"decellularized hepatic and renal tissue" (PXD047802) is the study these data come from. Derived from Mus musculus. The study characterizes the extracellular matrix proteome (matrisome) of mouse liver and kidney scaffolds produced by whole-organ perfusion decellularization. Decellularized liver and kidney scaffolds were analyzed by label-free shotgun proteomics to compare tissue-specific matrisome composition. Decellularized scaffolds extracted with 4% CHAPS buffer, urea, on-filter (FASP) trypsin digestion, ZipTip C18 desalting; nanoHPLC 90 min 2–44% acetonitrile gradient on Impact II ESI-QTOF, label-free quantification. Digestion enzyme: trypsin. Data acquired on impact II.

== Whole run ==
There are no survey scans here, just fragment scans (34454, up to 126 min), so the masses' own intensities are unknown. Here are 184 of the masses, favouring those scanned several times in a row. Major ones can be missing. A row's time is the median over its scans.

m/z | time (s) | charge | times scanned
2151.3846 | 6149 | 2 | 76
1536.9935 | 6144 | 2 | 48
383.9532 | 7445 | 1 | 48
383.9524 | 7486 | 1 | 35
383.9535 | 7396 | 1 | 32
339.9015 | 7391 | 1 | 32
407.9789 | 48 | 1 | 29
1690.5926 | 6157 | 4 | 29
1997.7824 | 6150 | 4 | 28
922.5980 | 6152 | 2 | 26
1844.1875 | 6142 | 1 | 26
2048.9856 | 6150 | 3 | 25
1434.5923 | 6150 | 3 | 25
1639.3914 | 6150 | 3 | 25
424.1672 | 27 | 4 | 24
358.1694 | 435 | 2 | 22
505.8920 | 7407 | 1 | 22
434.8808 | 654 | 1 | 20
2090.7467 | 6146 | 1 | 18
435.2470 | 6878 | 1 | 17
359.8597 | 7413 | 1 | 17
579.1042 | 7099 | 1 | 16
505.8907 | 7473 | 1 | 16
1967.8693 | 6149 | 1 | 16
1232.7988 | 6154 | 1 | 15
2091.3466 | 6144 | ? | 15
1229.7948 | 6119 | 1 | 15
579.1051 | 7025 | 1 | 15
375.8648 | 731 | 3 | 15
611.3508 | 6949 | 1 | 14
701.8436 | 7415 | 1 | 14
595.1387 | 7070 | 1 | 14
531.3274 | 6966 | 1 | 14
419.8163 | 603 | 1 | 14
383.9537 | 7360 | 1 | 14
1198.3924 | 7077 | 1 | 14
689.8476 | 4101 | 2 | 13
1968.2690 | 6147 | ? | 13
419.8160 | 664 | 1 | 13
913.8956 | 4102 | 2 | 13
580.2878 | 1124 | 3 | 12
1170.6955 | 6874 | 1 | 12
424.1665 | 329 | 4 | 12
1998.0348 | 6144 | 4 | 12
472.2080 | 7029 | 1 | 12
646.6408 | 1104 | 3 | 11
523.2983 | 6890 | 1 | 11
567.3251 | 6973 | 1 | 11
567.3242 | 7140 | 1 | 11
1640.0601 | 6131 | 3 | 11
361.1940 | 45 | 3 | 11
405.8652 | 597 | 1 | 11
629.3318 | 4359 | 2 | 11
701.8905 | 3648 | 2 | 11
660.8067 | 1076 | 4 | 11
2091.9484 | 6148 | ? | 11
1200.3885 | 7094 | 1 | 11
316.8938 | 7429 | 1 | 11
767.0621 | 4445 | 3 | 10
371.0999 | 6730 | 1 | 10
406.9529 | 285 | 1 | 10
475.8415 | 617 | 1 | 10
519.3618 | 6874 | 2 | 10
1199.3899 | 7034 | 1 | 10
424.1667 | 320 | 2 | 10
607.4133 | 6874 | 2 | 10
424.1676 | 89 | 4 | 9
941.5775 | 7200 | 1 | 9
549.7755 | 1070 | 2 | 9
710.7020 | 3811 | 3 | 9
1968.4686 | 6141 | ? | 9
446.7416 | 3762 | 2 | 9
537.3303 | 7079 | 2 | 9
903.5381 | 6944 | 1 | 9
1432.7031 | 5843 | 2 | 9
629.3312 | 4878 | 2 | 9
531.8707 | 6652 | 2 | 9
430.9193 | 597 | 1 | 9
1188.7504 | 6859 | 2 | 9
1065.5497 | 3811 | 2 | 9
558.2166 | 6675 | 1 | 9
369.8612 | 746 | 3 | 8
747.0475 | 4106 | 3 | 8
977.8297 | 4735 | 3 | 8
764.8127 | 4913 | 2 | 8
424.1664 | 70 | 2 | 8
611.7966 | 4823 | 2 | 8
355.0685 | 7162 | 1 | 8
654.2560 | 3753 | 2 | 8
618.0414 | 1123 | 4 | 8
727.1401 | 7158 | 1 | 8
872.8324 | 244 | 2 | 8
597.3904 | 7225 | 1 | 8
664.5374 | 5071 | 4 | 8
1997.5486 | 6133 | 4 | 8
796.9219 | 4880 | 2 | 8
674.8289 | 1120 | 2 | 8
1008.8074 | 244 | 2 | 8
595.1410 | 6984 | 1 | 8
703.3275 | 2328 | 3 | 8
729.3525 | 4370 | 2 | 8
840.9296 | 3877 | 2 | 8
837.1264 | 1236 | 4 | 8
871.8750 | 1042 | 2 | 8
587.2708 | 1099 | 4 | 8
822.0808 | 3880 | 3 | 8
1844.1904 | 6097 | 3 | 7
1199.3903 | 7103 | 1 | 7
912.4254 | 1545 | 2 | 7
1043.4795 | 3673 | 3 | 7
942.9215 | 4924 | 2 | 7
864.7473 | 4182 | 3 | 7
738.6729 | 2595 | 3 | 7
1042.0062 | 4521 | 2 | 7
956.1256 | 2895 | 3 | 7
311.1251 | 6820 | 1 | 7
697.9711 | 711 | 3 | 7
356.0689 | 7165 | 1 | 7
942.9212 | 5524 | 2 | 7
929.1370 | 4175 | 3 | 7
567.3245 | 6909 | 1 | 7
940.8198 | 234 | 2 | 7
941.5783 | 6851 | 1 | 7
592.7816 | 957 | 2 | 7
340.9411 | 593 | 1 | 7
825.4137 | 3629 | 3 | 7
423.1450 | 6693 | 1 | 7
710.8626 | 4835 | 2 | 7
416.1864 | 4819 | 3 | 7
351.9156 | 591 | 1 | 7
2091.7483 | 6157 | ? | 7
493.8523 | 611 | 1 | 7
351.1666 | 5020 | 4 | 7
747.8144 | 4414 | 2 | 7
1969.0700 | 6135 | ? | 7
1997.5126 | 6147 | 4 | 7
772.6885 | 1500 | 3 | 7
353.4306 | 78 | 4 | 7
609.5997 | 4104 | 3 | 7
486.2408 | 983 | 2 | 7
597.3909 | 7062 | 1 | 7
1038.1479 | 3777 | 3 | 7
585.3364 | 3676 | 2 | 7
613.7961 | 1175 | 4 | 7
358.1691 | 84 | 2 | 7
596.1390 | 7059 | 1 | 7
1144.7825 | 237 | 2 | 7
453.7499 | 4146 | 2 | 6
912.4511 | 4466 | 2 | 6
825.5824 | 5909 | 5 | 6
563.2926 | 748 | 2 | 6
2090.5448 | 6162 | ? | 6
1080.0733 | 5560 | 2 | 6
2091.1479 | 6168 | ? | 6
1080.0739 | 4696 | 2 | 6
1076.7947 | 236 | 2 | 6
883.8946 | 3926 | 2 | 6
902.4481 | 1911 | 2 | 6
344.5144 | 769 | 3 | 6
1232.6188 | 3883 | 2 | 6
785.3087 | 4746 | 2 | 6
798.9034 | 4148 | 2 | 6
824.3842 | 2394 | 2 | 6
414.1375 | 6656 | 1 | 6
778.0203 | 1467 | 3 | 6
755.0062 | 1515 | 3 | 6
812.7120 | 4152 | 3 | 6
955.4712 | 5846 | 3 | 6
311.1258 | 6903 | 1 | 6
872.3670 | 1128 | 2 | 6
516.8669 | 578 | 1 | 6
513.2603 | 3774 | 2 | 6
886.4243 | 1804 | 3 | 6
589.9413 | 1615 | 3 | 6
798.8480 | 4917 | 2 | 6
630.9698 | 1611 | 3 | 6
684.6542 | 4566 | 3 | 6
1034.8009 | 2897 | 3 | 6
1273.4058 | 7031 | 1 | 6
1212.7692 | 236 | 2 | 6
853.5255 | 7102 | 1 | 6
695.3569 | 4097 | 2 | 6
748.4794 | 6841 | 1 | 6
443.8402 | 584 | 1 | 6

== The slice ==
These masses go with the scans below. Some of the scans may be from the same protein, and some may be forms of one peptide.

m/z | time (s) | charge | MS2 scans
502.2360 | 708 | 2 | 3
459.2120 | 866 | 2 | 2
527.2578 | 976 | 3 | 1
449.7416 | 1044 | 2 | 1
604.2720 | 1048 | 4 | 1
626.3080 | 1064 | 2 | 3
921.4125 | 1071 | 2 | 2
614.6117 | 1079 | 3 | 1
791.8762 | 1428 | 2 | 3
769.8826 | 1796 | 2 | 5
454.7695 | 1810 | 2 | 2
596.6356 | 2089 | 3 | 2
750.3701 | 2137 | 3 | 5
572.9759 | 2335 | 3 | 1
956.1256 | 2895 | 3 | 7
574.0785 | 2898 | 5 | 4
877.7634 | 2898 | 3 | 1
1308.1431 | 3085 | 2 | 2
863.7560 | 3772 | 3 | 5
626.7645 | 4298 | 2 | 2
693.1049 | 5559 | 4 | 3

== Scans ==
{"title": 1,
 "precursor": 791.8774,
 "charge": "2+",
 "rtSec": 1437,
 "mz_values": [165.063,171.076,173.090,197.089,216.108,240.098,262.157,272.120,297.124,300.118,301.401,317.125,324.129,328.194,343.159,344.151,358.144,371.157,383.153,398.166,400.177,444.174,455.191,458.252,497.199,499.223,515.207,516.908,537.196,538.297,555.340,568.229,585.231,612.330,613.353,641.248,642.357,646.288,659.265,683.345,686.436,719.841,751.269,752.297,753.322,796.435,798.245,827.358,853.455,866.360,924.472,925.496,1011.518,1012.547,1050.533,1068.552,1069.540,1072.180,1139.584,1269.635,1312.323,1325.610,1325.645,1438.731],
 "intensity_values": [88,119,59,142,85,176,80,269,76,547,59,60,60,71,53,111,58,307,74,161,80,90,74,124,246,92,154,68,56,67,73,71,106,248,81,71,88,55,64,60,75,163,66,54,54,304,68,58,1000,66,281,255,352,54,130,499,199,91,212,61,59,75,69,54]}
Candidate: GSP[Oxidation]GEAGSAGP[Oxidation]AGPP[Oxidation]GLR
Certainty: 0.25
Alternatives: GSP[Oxidation]GEAGSAGPAGP[Oxidation]P[Oxidation]GLR (0.10)
Same sequence; the site is what is uncertain.
Annotation, assuming the first: 171.076 = int(P[Oxidation]G), 240.098 = b3-H2O, 297.124 = b4-H2O, 300.118 = int(P[Oxidation]GE), 328.194 = y3-NH3, 371.157 = int(P[Oxidation]GEA), 444.174 = b5, 497.199 = b6-H2O, 515.207 = b6, 538.297 = y5-NH3, 641.248 = b8-H2O, 659.265 = b8, 719.841 = y16^2, 796.435 = y8, 853.455 = y9, 1011.518 = y11, 1050.533 = y12-H2O, 1068.552 = y12, 1139.584 = y13, 1325.645 = y15

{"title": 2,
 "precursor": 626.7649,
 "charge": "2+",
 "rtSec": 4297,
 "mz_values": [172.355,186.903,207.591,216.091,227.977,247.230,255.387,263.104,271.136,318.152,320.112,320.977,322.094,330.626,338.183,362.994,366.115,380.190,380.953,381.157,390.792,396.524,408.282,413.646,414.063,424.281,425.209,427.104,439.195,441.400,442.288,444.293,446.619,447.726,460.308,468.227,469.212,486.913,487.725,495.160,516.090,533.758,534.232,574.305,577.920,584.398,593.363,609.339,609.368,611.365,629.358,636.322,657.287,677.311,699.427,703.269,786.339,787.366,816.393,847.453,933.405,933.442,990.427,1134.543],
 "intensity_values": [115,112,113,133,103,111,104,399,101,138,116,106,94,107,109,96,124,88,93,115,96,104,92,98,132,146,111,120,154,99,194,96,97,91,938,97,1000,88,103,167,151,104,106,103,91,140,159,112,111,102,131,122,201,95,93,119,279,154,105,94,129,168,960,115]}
Candidate: DFGFEGDFYR
Certainty: 0.99
Alternatives: none
Annotation: 263.104 = b2, 338.183 = y2, 468.227 = y3-NH3, 657.287 = y5, 786.339 = y6, 933.405 = y7, 990.427 = y8

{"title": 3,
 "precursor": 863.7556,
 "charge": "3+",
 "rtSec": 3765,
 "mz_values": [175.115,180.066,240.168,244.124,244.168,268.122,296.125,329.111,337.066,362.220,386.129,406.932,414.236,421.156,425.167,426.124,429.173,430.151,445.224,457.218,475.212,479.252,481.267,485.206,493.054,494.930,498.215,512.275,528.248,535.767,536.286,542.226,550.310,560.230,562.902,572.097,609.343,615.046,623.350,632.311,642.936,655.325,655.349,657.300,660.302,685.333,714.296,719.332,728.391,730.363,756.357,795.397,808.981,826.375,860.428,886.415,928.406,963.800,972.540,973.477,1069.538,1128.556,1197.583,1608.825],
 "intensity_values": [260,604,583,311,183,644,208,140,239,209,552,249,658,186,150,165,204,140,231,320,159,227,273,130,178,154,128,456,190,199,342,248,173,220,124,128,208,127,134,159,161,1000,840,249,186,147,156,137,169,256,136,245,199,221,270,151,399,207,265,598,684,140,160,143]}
Candidate: GSDGSVGPVGPAGPIGSAGPP[Oxidation]GFP[Oxidation]GAP[Oxidation]GPK
Certainty: 0.35
Alternatives: none
Annotation: 244.168 = y2, 386.129 = b5-H2O, 414.236 = y4, 485.206 = b6-H2O, 528.248 = int(PP[Oxidation]GFP[Oxidation]), 542.226 = b7-H2O, 560.230 = b7, 655.349 = y7, 657.300 = b8, 756.357 = b9, 1069.538 = y11, 1128.556 = y26-NH3^2, 1197.583 = y13, 1608.825 = y18

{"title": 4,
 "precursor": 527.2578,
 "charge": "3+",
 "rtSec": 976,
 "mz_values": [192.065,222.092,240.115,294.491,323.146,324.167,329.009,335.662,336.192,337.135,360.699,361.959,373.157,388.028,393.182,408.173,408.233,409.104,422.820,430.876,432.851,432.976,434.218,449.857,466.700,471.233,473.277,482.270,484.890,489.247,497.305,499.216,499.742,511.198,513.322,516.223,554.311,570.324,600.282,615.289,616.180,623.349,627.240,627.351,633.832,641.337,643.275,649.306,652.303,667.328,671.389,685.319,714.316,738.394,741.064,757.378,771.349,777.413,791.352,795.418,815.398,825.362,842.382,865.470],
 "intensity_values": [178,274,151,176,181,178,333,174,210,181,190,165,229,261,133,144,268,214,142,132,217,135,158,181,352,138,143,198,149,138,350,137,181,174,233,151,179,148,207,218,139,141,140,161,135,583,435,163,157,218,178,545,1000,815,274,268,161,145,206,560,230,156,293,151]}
Candidate: GDRGEAGAAGPSGPAGPR
Certainty: 0.90
Alternatives: none
Annotation: 360.699 = y8-H2O^2, 393.182 = b9^2, 489.247 = y12-NH3^2, 554.311 = y6, 615.289 = a7, 641.337 = y7, 643.275 = b7, 714.316 = b8, 738.394 = y8, 777.413 = y9-H2O, 795.418 = y9, 825.362 = b10-NH3, 842.382 = b10

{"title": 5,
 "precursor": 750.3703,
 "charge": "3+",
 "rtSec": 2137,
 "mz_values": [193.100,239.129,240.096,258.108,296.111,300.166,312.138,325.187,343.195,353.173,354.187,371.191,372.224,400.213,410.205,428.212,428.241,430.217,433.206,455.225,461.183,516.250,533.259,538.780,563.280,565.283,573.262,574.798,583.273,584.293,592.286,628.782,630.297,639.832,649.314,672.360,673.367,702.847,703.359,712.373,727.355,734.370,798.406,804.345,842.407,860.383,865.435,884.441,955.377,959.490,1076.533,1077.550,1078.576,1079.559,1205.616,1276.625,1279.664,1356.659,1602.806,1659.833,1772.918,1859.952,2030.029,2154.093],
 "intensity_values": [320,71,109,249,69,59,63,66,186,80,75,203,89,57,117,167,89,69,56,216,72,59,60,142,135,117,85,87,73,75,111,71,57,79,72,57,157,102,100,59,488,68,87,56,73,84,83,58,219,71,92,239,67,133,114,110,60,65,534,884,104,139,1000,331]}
Candidate: GYP[Oxidation]GSIGPTGAAGAP[Oxidation]GPHGSVGPAGK
Certainty: 0.30
Alternatives: none
Annotation: 193.100 = a2, 372.224 = y4, 538.780 = y12^2, 565.283 = y13-H2O^2, 573.262 = b6-H2O, 630.297 = b7-H2O, 672.360 = y8, 727.355 = b8-H2O, 1076.533 = y12

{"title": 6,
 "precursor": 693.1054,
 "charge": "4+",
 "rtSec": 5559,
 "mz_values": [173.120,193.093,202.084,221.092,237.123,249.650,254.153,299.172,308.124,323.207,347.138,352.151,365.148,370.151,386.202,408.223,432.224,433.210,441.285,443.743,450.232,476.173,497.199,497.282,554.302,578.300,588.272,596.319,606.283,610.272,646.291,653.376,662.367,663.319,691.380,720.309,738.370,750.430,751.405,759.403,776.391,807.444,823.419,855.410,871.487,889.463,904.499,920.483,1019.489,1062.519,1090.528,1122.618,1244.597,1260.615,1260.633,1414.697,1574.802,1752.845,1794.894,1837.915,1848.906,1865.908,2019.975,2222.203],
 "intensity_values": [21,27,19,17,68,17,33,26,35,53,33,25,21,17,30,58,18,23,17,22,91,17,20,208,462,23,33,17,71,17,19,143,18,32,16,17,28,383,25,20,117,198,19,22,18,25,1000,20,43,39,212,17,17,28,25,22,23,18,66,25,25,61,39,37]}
Candidate: GYSGLQGLP[Oxidation]GLAGLHGDQGAPGPVGPAGPR
Certainty: 0.40
Alternatives: none
Annotation: 193.093 = a2, 221.092 = b2, 299.172 = int(GLQ), 308.124 = b3, 347.138 = b4-H2O, 365.148 = b4, 386.202 = int(SGLQ), 408.223 = int(PGPVG), 497.282 = y5, 554.302 = y6, 588.272 = b6-H2O, 606.283 = b6, 646.291 = b7-NH3, 653.376 = y7, 663.319 = b7, 750.430 = y8, 776.391 = b8, 807.444 = y9, 904.499 = y10, 1794.894 = b19, 1837.915 = a20, 1848.906 = b20-NH3, 1865.908 = b20, 2019.975 = b22

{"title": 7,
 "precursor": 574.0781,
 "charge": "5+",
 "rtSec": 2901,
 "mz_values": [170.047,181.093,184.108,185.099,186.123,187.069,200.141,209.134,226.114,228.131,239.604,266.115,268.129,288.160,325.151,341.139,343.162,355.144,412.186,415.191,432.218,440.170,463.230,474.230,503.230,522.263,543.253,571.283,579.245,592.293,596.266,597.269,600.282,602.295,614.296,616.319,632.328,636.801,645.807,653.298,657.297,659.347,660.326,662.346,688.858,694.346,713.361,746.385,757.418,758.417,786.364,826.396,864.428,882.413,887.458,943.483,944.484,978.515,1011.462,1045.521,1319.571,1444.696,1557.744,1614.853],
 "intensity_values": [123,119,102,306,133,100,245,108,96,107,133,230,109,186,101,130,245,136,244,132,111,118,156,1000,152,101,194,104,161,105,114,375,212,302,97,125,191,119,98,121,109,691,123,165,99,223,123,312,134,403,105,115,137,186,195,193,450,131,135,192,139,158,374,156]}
Candidate: GEQGPAGPP[Oxidation]GFQGLP[Oxidation]GPSGTTGEVGKP[Oxidation]GER
Certainty: 0.70
Alternatives: none
Annotation: 181.093 = y3^2, 186.123 = int(GK), 187.069 = b2, 268.129 = int(GPP[Oxidation]), 325.151 = int(GPP[Oxidation]G), 343.162 = int(PSGT), 463.230 = y14^3, 474.230 = y4, 543.253 = int(PP[Oxidation]GFQ), 579.245 = b7-H2O, 597.269 = b7, 602.295 = y12^2, 636.801 = y13-H2O^2, 645.807 = y13^2, 659.347 = y6, 694.346 = y14^2, 758.417 = y7, 864.428 = y18^2, 887.458 = y8, 944.484 = y9, 1011.462 = b11, 1045.521 = y10, 1444.696 = y15, 1557.744 = y16

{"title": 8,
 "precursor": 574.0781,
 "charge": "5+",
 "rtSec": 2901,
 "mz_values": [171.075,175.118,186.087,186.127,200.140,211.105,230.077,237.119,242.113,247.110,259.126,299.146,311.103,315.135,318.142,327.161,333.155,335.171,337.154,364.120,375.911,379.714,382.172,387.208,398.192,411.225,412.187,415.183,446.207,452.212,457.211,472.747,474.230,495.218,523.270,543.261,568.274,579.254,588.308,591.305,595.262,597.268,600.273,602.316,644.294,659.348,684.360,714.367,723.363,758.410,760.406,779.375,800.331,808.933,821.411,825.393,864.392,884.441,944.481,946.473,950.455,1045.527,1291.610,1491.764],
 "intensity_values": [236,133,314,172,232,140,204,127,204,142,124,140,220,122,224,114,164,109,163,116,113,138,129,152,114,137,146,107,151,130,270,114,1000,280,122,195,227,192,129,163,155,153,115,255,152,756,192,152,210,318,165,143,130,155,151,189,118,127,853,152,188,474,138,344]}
Candidate: GEQGPAGPP[Oxidation]GFQGLP[Oxidation]GPSGTTGEVGKP[Oxidation]GER
Certainty: 0.35
Alternatives: none
Annotation: 175.118 = y1, 186.087 = int(QG), 242.113 = int(GPS), 315.135 = b3, 333.155 = int(GFQ), 379.714 = y7^2, 446.207 = int(P[Oxidation]GFQ), 457.211 = y4-NH3, 472.747 = y9^2, 474.230 = y4, 523.270 = y10^2, 543.261 = int(PP[Oxidation]GFQ), 579.254 = b7-H2O, 597.268 = b7, 602.316 = y5, 659.348 = y6, 758.410 = y7, 779.375 = y16^2, 864.392 = b10, 944.481 = y9, 1045.527 = y10, 1291.610 = b14-H2O

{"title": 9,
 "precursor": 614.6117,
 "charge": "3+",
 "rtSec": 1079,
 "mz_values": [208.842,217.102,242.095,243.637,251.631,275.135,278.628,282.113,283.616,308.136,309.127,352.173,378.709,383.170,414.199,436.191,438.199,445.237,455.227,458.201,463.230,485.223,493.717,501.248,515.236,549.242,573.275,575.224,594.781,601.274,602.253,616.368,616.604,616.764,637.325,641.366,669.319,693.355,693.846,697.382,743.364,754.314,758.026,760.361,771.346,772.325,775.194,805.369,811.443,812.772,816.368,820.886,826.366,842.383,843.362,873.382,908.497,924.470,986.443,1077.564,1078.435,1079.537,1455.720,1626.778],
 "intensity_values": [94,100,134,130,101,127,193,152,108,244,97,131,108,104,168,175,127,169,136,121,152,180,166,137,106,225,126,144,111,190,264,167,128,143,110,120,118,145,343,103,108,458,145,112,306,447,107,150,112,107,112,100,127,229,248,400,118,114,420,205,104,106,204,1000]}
Candidate: GEP[Oxidation]GSVGAQGP[Oxidation]P[Oxidation]GPSGEEGK
Certainty: 0.35
Alternatives: none
Annotation: 282.113 = b3-H2O, 352.173 = y7^2, 493.717 = y10^2, 760.361 = y8, 873.382 = y9, 986.443 = y10

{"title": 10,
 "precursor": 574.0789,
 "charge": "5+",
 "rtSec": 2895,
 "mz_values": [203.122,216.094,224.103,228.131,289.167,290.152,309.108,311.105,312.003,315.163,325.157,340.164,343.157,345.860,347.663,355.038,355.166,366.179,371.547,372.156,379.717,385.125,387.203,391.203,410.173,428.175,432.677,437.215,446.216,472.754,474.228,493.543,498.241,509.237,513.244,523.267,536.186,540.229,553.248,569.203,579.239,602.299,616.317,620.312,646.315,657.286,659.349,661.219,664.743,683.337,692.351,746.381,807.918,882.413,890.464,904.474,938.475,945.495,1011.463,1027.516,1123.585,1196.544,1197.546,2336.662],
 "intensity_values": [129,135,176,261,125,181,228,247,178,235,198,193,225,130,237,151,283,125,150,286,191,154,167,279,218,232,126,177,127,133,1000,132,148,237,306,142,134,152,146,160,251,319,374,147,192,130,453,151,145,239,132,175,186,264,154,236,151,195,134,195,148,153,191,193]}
Candidate: GEQGPAGPP[Oxidation]GFQGLP[Oxidation]GPSGTTGEVGKP[Oxidation]GER
Certainty: 0.30
Alternatives: none
Annotation: 355.166 = int(P[Oxidation]GPS), 372.156 = b4, 379.717 = y7^2, 472.754 = y9^2, 474.228 = y4, 523.267 = y10^2, 602.299 = y12^2, 616.317 = int(P[Oxidation]GFQGL), 659.349 = y6, 1011.463 = b11, 1027.516 = y10-H2O, 1196.544 = b13, 1197.546 = b13 M+1

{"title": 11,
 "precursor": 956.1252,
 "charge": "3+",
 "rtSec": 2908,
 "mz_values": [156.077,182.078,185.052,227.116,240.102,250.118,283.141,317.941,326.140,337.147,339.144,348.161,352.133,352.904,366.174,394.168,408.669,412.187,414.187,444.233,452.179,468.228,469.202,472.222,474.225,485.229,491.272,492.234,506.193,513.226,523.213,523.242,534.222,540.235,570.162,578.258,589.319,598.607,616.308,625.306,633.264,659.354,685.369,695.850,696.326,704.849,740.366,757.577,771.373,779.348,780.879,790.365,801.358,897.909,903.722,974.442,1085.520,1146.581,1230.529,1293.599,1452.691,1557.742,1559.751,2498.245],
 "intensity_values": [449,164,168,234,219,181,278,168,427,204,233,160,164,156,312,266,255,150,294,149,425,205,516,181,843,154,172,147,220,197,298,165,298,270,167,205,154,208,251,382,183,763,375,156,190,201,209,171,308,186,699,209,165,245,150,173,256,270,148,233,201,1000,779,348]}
Candidate: GEQGPAGPP[Oxidation]GFQGLP[Oxidation]GPSGTTGEVGKP[Oxidation]GER
Certainty: 0.35
Alternatives: none
Annotation: 283.141 = int(QGP), 444.233 = y8^2, 452.179 = b5-NH3, 469.202 = b5, 474.225 = y4, 513.226 = int(P[Oxidation]GPSGT), 523.213 = b6-NH3, 540.235 = b6, 616.308 = int(P[Oxidation]GFQGL), 659.354 = y6, 1146.581 = y11, 1557.742 = y16

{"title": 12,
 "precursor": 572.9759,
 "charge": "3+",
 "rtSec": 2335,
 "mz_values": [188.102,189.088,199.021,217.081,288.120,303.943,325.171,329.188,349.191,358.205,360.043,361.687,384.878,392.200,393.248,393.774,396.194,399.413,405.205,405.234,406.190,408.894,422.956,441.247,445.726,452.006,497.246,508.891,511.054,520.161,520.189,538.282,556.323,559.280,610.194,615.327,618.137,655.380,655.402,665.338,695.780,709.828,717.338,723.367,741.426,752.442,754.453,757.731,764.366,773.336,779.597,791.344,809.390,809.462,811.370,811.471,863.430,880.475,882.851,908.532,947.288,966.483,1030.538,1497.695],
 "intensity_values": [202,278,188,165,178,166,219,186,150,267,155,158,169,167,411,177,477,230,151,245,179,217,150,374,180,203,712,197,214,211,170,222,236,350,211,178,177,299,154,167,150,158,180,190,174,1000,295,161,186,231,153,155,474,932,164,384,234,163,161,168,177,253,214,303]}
Candidate: RGEPGPAGSVGPVGAVGPR
Certainty: 0.99
Alternatives: none
Annotation: 329.188 = y3, 361.687 = b8^2, 396.194 = b9-H2O^2, 405.205 = b9^2, 405.234 = y9^2, 445.726 = b10-H2O^2, 497.246 = b5, 556.323 = y6, 655.380 = y7, 665.338 = b7, 723.367 = b17^2, 752.442 = y8, 809.390 = b9, 809.462 = y9, 908.532 = y10

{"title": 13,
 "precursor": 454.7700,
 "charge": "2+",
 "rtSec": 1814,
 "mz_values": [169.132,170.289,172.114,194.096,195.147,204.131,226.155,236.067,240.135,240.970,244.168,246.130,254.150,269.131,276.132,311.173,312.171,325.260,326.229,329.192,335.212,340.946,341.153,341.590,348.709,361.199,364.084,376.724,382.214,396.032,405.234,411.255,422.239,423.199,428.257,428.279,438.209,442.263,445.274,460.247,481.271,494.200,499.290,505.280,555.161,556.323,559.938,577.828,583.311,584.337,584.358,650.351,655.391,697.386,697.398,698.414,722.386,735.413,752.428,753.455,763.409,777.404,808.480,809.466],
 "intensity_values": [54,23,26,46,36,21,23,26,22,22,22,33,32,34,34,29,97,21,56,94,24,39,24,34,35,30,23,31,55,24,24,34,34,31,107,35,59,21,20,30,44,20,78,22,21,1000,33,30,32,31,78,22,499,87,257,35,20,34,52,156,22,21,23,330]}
Relative to scan 12, the neutral mass is about 808.38 Da lighter. Shared peaks include scan 12's y3, y6, y7, y8, y9 and y9^2.
Candidate: VGPVGAVGPR
Certainty: 0.99
Alternatives: none
Annotation: 226.155 = a3, 254.150 = b3, 311.173 = int(GPVG), 312.171 = y3-NH3, 329.192 = y3, 335.212 = b4-H2O, 376.724 = y8^2, 405.234 = y9^2, 428.257 = y4, 481.271 = b6, 499.290 = y5, 556.323 = y6, 655.391 = y7, 735.413 = y8-NH3, 752.428 = y8, 809.466 = y9

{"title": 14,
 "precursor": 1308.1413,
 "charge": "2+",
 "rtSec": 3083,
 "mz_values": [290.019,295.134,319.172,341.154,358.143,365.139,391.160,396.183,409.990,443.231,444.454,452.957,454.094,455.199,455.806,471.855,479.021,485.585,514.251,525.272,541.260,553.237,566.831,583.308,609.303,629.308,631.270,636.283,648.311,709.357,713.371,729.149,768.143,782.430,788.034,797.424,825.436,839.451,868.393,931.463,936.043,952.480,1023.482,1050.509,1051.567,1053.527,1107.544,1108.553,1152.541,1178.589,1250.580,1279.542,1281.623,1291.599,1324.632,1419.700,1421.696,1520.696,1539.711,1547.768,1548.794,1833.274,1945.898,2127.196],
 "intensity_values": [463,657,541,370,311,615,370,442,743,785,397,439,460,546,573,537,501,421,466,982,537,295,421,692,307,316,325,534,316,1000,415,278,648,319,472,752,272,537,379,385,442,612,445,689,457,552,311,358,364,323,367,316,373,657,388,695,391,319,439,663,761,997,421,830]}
Candidate: GENGIVGPTGSVGAAGPSGPNGPP[Oxidation]GPVGSR
Certainty: 0.35
Alternatives: none
Annotation: 319.172 = y3, 358.143 = b4, 609.303 = b7-H2O, 782.430 = y8, 839.451 = y9, 1050.509 = b12-H2O, 1107.544 = y12, 1108.553 = y12 M+1, 1178.589 = b14-H2O, 1250.580 = b15-NH3, 1324.632 = b16, 1419.700 = y16, 1421.696 = b17, 1547.768 = y18

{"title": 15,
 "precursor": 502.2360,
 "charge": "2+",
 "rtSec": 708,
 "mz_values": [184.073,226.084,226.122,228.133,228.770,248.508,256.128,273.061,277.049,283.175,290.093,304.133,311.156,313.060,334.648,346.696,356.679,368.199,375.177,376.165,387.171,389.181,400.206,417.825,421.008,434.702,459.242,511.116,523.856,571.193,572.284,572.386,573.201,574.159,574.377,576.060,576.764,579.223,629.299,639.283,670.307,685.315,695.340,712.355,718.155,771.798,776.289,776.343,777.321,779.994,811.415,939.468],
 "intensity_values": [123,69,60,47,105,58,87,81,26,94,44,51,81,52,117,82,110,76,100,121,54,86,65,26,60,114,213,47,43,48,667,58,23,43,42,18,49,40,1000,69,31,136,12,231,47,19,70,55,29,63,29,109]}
Candidate: AGVM[Oxidation]GP[Oxidation]P[Oxidation]GNR
Certainty: 0.30
Alternatives: none
Annotation: 228.133 = b3, 304.133 = int(GVM[Oxidation]), 368.199 = b5-CH4SO, 375.177 = b4, 459.242 = y4, 572.284 = y5, 629.299 = y6, 776.343 = y7, 811.415 = y8-CH4SO

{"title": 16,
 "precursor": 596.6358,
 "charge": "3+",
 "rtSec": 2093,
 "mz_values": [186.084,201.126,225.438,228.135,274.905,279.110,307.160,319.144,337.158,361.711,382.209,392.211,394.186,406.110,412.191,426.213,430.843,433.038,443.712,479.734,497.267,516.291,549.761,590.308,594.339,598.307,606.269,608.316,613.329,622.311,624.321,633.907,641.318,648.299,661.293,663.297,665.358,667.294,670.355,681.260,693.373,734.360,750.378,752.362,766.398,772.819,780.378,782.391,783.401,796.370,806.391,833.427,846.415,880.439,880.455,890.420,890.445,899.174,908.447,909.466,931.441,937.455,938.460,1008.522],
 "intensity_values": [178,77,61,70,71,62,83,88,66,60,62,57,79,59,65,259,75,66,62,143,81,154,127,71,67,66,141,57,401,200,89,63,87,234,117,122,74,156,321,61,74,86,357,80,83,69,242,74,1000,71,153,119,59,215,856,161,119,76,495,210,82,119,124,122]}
Candidate: TGPP[Oxidation]GPSGIAGPP[Oxidation]GPP[Oxidation]GAAGK
Certainty: 0.30
Alternatives: none
Annotation: 228.135 = a3, 392.211 = y9^2, 613.329 = y7, 624.321 = y15-H2O^2, 667.294 = b8, 670.355 = y8, 780.378 = b9, 783.401 = y9, 833.427 = b10-H2O, 880.455 = y10, 890.445 = b11-H2O, 908.447 = b11, 937.455 = y11, 938.460 = y11 M+1, 1008.522 = y12

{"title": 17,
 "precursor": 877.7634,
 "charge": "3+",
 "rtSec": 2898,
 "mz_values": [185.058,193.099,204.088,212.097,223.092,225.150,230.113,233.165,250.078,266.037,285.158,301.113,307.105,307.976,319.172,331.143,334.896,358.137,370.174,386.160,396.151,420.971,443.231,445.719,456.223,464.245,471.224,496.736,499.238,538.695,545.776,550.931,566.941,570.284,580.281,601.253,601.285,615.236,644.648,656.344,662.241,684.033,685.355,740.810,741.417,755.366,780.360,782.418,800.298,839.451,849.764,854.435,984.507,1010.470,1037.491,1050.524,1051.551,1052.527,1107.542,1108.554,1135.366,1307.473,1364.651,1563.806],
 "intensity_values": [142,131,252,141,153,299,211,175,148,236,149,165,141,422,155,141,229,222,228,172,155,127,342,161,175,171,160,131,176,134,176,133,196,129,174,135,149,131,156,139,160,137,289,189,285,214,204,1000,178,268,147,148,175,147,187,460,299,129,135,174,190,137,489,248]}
Candidate: GENGIVGPTGSVGAAGP[Oxidation]SGPNGPP[Oxidation]GPVGSR
Certainty: 0.30
Alternatives: none
Annotation: 301.113 = b3, 319.172 = y3, 358.137 = b4, 471.224 = b5, 545.776 = y12-NH3^2, 570.284 = b6, 685.355 = y7, 782.418 = y8, 839.451 = y9, 1050.524 = y11, 1107.542 = y12, 1108.554 = y12 M+1, 1364.651 = y15

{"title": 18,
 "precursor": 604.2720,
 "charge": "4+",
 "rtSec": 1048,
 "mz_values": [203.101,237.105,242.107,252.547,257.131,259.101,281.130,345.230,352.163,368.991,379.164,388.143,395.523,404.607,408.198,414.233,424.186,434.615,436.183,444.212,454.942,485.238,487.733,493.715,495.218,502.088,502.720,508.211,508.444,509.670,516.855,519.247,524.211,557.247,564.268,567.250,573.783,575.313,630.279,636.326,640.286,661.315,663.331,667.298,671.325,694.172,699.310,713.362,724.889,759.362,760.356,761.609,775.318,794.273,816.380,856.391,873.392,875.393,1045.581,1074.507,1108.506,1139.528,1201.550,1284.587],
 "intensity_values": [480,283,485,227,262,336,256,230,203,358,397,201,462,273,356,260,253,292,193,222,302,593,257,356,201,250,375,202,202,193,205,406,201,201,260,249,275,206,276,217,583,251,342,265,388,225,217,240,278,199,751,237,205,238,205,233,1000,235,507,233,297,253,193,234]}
Candidate: no reliable match

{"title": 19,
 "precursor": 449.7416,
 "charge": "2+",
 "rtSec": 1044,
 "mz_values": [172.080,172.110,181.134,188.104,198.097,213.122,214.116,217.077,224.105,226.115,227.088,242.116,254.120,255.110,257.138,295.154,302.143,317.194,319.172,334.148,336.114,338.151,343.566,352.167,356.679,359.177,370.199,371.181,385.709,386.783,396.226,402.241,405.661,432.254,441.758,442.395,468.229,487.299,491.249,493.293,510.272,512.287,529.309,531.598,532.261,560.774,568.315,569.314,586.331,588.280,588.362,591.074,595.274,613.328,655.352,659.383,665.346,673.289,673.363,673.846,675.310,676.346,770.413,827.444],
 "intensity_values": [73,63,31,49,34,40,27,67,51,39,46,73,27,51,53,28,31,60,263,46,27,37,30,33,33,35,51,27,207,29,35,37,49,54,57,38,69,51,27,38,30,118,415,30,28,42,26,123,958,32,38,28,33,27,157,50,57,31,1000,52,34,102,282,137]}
Candidate: AGPSGPIGSR
Certainty: 0.99
Alternatives: none
Annotation: 226.115 = b3, 242.116 = int(GPS), 302.143 = y3-NH3, 319.172 = y3, 352.167 = b5-H2O, 385.709 = y8^2, 432.254 = y4, 512.287 = y5-NH3, 529.309 = y5, 568.315 = y6-H2O, 569.314 = y6-NH3, 586.331 = y6, 655.352 = y7-H2O, 673.363 = y7, 770.413 = y8, 827.444 = y9

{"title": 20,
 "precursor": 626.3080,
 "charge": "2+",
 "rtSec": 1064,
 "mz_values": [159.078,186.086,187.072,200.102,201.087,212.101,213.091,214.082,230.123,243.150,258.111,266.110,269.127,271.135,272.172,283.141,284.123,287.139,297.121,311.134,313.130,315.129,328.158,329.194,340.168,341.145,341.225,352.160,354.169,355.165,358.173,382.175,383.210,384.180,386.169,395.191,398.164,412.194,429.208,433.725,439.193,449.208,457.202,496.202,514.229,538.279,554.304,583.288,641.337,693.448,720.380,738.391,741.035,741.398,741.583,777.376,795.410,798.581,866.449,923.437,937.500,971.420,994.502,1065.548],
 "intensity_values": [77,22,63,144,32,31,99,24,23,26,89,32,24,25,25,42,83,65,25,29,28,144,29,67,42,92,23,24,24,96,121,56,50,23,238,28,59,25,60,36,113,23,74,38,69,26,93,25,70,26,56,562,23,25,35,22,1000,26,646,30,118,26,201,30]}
Compared with scan 4, the neutral mass is about 328.15 Da lighter. Shared peaks include that scan's y6, y7, y8 and y9. Shifted by that mass: that scan's b7 to 315.129 (b4 here), b8 to 386.169 (b5 here), b10 to 514.229 (b7 here).
Candidate: GEAGAAGPSGPAGPR
Certainty: 0.99
Alternatives: none
Annotation: 159.078 = a2, 187.072 = b2, 200.102 = int(AGA), 201.087 = int(EA), 258.111 = b3, 272.172 = y2, 283.141 = int(GPAG), 297.121 = b4-H2O, 315.129 = b4, 329.194 = y3, 358.173 = a5, 383.210 = y4-NH3, 386.169 = b5, 429.208 = a6, 433.725 = y10^2, 439.193 = b6-H2O, 457.202 = b6, 514.229 = b7, 554.304 = y6, 641.337 = y7, 720.380 = y8-H2O, 738.391 = y8, 795.410 = y9, 866.449 = y10, 923.437 = b12, 937.500 = y11, 994.502 = y12, 1065.548 = y13

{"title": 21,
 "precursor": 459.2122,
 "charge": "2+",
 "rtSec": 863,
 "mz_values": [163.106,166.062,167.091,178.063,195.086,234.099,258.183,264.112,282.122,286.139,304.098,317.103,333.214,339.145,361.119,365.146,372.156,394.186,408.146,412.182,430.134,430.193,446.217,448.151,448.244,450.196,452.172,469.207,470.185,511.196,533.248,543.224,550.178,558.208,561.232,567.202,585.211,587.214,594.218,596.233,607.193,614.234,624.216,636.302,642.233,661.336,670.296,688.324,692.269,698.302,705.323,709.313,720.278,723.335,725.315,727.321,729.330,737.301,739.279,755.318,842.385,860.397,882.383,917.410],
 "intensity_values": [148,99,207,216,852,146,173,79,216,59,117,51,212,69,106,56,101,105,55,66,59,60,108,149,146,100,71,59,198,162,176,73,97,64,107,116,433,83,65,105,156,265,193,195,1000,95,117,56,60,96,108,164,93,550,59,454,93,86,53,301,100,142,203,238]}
Candidate: GHSGM[Oxidation]DGLK
Certainty: 0.98
Alternatives: none
Annotation: 167.091 = a2, 195.086 = b2, 264.112 = b3-H2O, 282.122 = b3, 286.139 = int(DGL), 339.145 = b4, 636.302 = y6, 705.323 = y7-H2O, 723.335 = y7, 842.385 = y8-H2O, 860.397 = y8

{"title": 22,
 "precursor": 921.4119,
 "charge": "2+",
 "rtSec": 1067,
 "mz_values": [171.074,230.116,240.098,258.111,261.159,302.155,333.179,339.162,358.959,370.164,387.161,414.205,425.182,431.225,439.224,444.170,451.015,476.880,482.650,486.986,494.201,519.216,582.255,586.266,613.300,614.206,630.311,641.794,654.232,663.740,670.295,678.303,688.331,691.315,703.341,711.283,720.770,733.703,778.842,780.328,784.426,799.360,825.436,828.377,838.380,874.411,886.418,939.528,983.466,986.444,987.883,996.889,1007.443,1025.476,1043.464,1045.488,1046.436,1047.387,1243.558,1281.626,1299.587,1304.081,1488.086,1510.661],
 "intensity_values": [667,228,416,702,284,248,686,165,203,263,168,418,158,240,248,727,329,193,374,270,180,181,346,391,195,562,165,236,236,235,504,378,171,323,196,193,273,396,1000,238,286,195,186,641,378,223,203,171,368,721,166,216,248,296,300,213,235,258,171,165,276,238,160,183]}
Candidate: GEP[Oxidation]GSVGAQGPP[Oxidation]GP[Oxidation]SGEEGK
Certainty: 0.20
Alternatives: GEP[Oxidation]GSVGAQGP[Oxidation]P[Oxidation]GPSGEEGK (0.20)
Same sequence; the site is what is uncertain.
Annotation, assuming the first: 240.098 = int(P[Oxidation]GS-H2O), 258.111 = int(P[Oxidation]GS), 333.179 = y3, 444.170 = b5, 582.255 = b7-H2O, 586.266 = y12^2, 691.315 = y15-NH3^2, 799.360 = b9, 828.377 = y18^2, 838.380 = b10-H2O, 986.444 = y10, 1043.464 = y11, 1299.587 = y14

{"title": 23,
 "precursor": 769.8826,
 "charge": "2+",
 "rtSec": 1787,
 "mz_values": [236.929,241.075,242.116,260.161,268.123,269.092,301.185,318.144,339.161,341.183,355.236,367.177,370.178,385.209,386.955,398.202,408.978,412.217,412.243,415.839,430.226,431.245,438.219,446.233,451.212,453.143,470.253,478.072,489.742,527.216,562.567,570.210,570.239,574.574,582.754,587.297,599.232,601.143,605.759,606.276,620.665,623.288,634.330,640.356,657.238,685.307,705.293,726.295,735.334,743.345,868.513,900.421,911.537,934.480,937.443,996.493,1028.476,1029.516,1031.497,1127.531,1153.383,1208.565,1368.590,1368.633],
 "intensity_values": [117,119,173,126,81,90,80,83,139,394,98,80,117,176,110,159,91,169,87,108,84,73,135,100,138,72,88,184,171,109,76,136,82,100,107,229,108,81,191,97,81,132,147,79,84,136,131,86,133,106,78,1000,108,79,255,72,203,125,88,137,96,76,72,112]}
Candidate: GIP[Oxidation]GAVGAP[Oxidation]GPAGASGDR
Certainty: 0.35
Alternatives: none
Annotation: 341.183 = b4, 398.202 = int(P[Oxidation]GAVG), 412.217 = b5, 900.421 = y10, 1028.476 = y12, 1127.531 = y13, 1368.633 = y16

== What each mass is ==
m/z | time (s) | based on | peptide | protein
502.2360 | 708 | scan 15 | AGVM[Oxidation]GP[Oxidation]P[Oxidation]GNR (only a guess) | Col1a2, if the peptide is right
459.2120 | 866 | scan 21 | GHSGM[Oxidation]DGLK | Col1a2
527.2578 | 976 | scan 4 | GDRGEAGAAGPSGPAGPR | Col1a2
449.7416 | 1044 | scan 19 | AGPSGPIGSR | Col1a2
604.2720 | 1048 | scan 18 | not assigned | -
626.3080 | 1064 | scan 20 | GEAGAAGPSGPAGPR | Col1a2
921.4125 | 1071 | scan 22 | GEP[Oxidation]GSVGAQGPP[Oxidation]GP[Oxidation]SGEEGK (only a guess) | Col1a2, if the peptide is right
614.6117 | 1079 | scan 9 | GEP[Oxidation]GSVGAQGP[Oxidation]P[Oxidation]GPSGEEGK (only a guess) | Col1a2, if the peptide is right
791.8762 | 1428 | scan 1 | GSP[Oxidation]GEAGSAGP[Oxidation]AGPP[Oxidation]GLR (only a guess) | Col1a2, if the peptide is right
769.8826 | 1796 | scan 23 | GIP[Oxidation]GAVGAP[Oxidation]GPAGASGDR (only a guess) | Col1a2, if the peptide is right
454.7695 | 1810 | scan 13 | VGPVGAVGPR | Col1a2
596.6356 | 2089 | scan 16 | TGPP[Oxidation]GPSGIAGPP[Oxidation]GPP[Oxidation]GAAGK (only a guess) | Col1a2, if the peptide is right
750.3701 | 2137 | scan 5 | GYP[Oxidation]GSIGPTGAAGAP[Oxidation]GPHGSVGPAGK (only a guess) | Col1a2, if the peptide is right
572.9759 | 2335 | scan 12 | RGEPGPAGSVGPVGAVGPR | Col1a2
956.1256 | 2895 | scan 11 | GEQGPAGPP[Oxidation]GFQGLP[Oxidation]GPSGTTGEVGKP[Oxidation]GER (only a guess) | Col1a2, if the peptide is right
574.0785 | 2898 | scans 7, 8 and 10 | GEQGPAGPP[Oxidation]GFQGLP[Oxidation]GPSGTTGEVGKP[Oxidation]GER (uncertain) | Col1a2, if the peptide is right
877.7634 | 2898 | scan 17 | GENGIVGPTGSVGAAGP[Oxidation]SGPNGPP[Oxidation]GPVGSR (only a guess) | Col1a2, if the peptide is right
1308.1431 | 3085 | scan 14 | GENGIVGPTGSVGAAGPSGPNGPP[Oxidation]GPVGSR (only a guess) | Col1a2, if the peptide is right
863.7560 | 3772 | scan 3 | GSDGSVGPVGPAGPIGSAGPP[Oxidation]GFP[Oxidation]GAP[Oxidation]GPK (only a guess) | Col1a2, if the peptide is right
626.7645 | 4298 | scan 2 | DFGFEGDFYR | Col1a2
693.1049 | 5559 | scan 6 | GYSGLQGLP[Oxidation]GLAGLHGDQGAPGPVGPAGPR (only a guess) | Col1a2, if the peptide is right

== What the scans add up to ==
- Scans 2, 4, 12, 13, 19, 20 and 21: 7 peptides of Collagen alpha-2(I) chain (Col1a2, Q01149). These scans cover residues 187-195, 606-615, 697-714, 984-1002 and 1115-1124 of its 1372 residues. Scans 1, 3, 5, 6, 7, 8, 9, 10, 11, 14, 15, 16, 17, 22 and 23 may belong here too.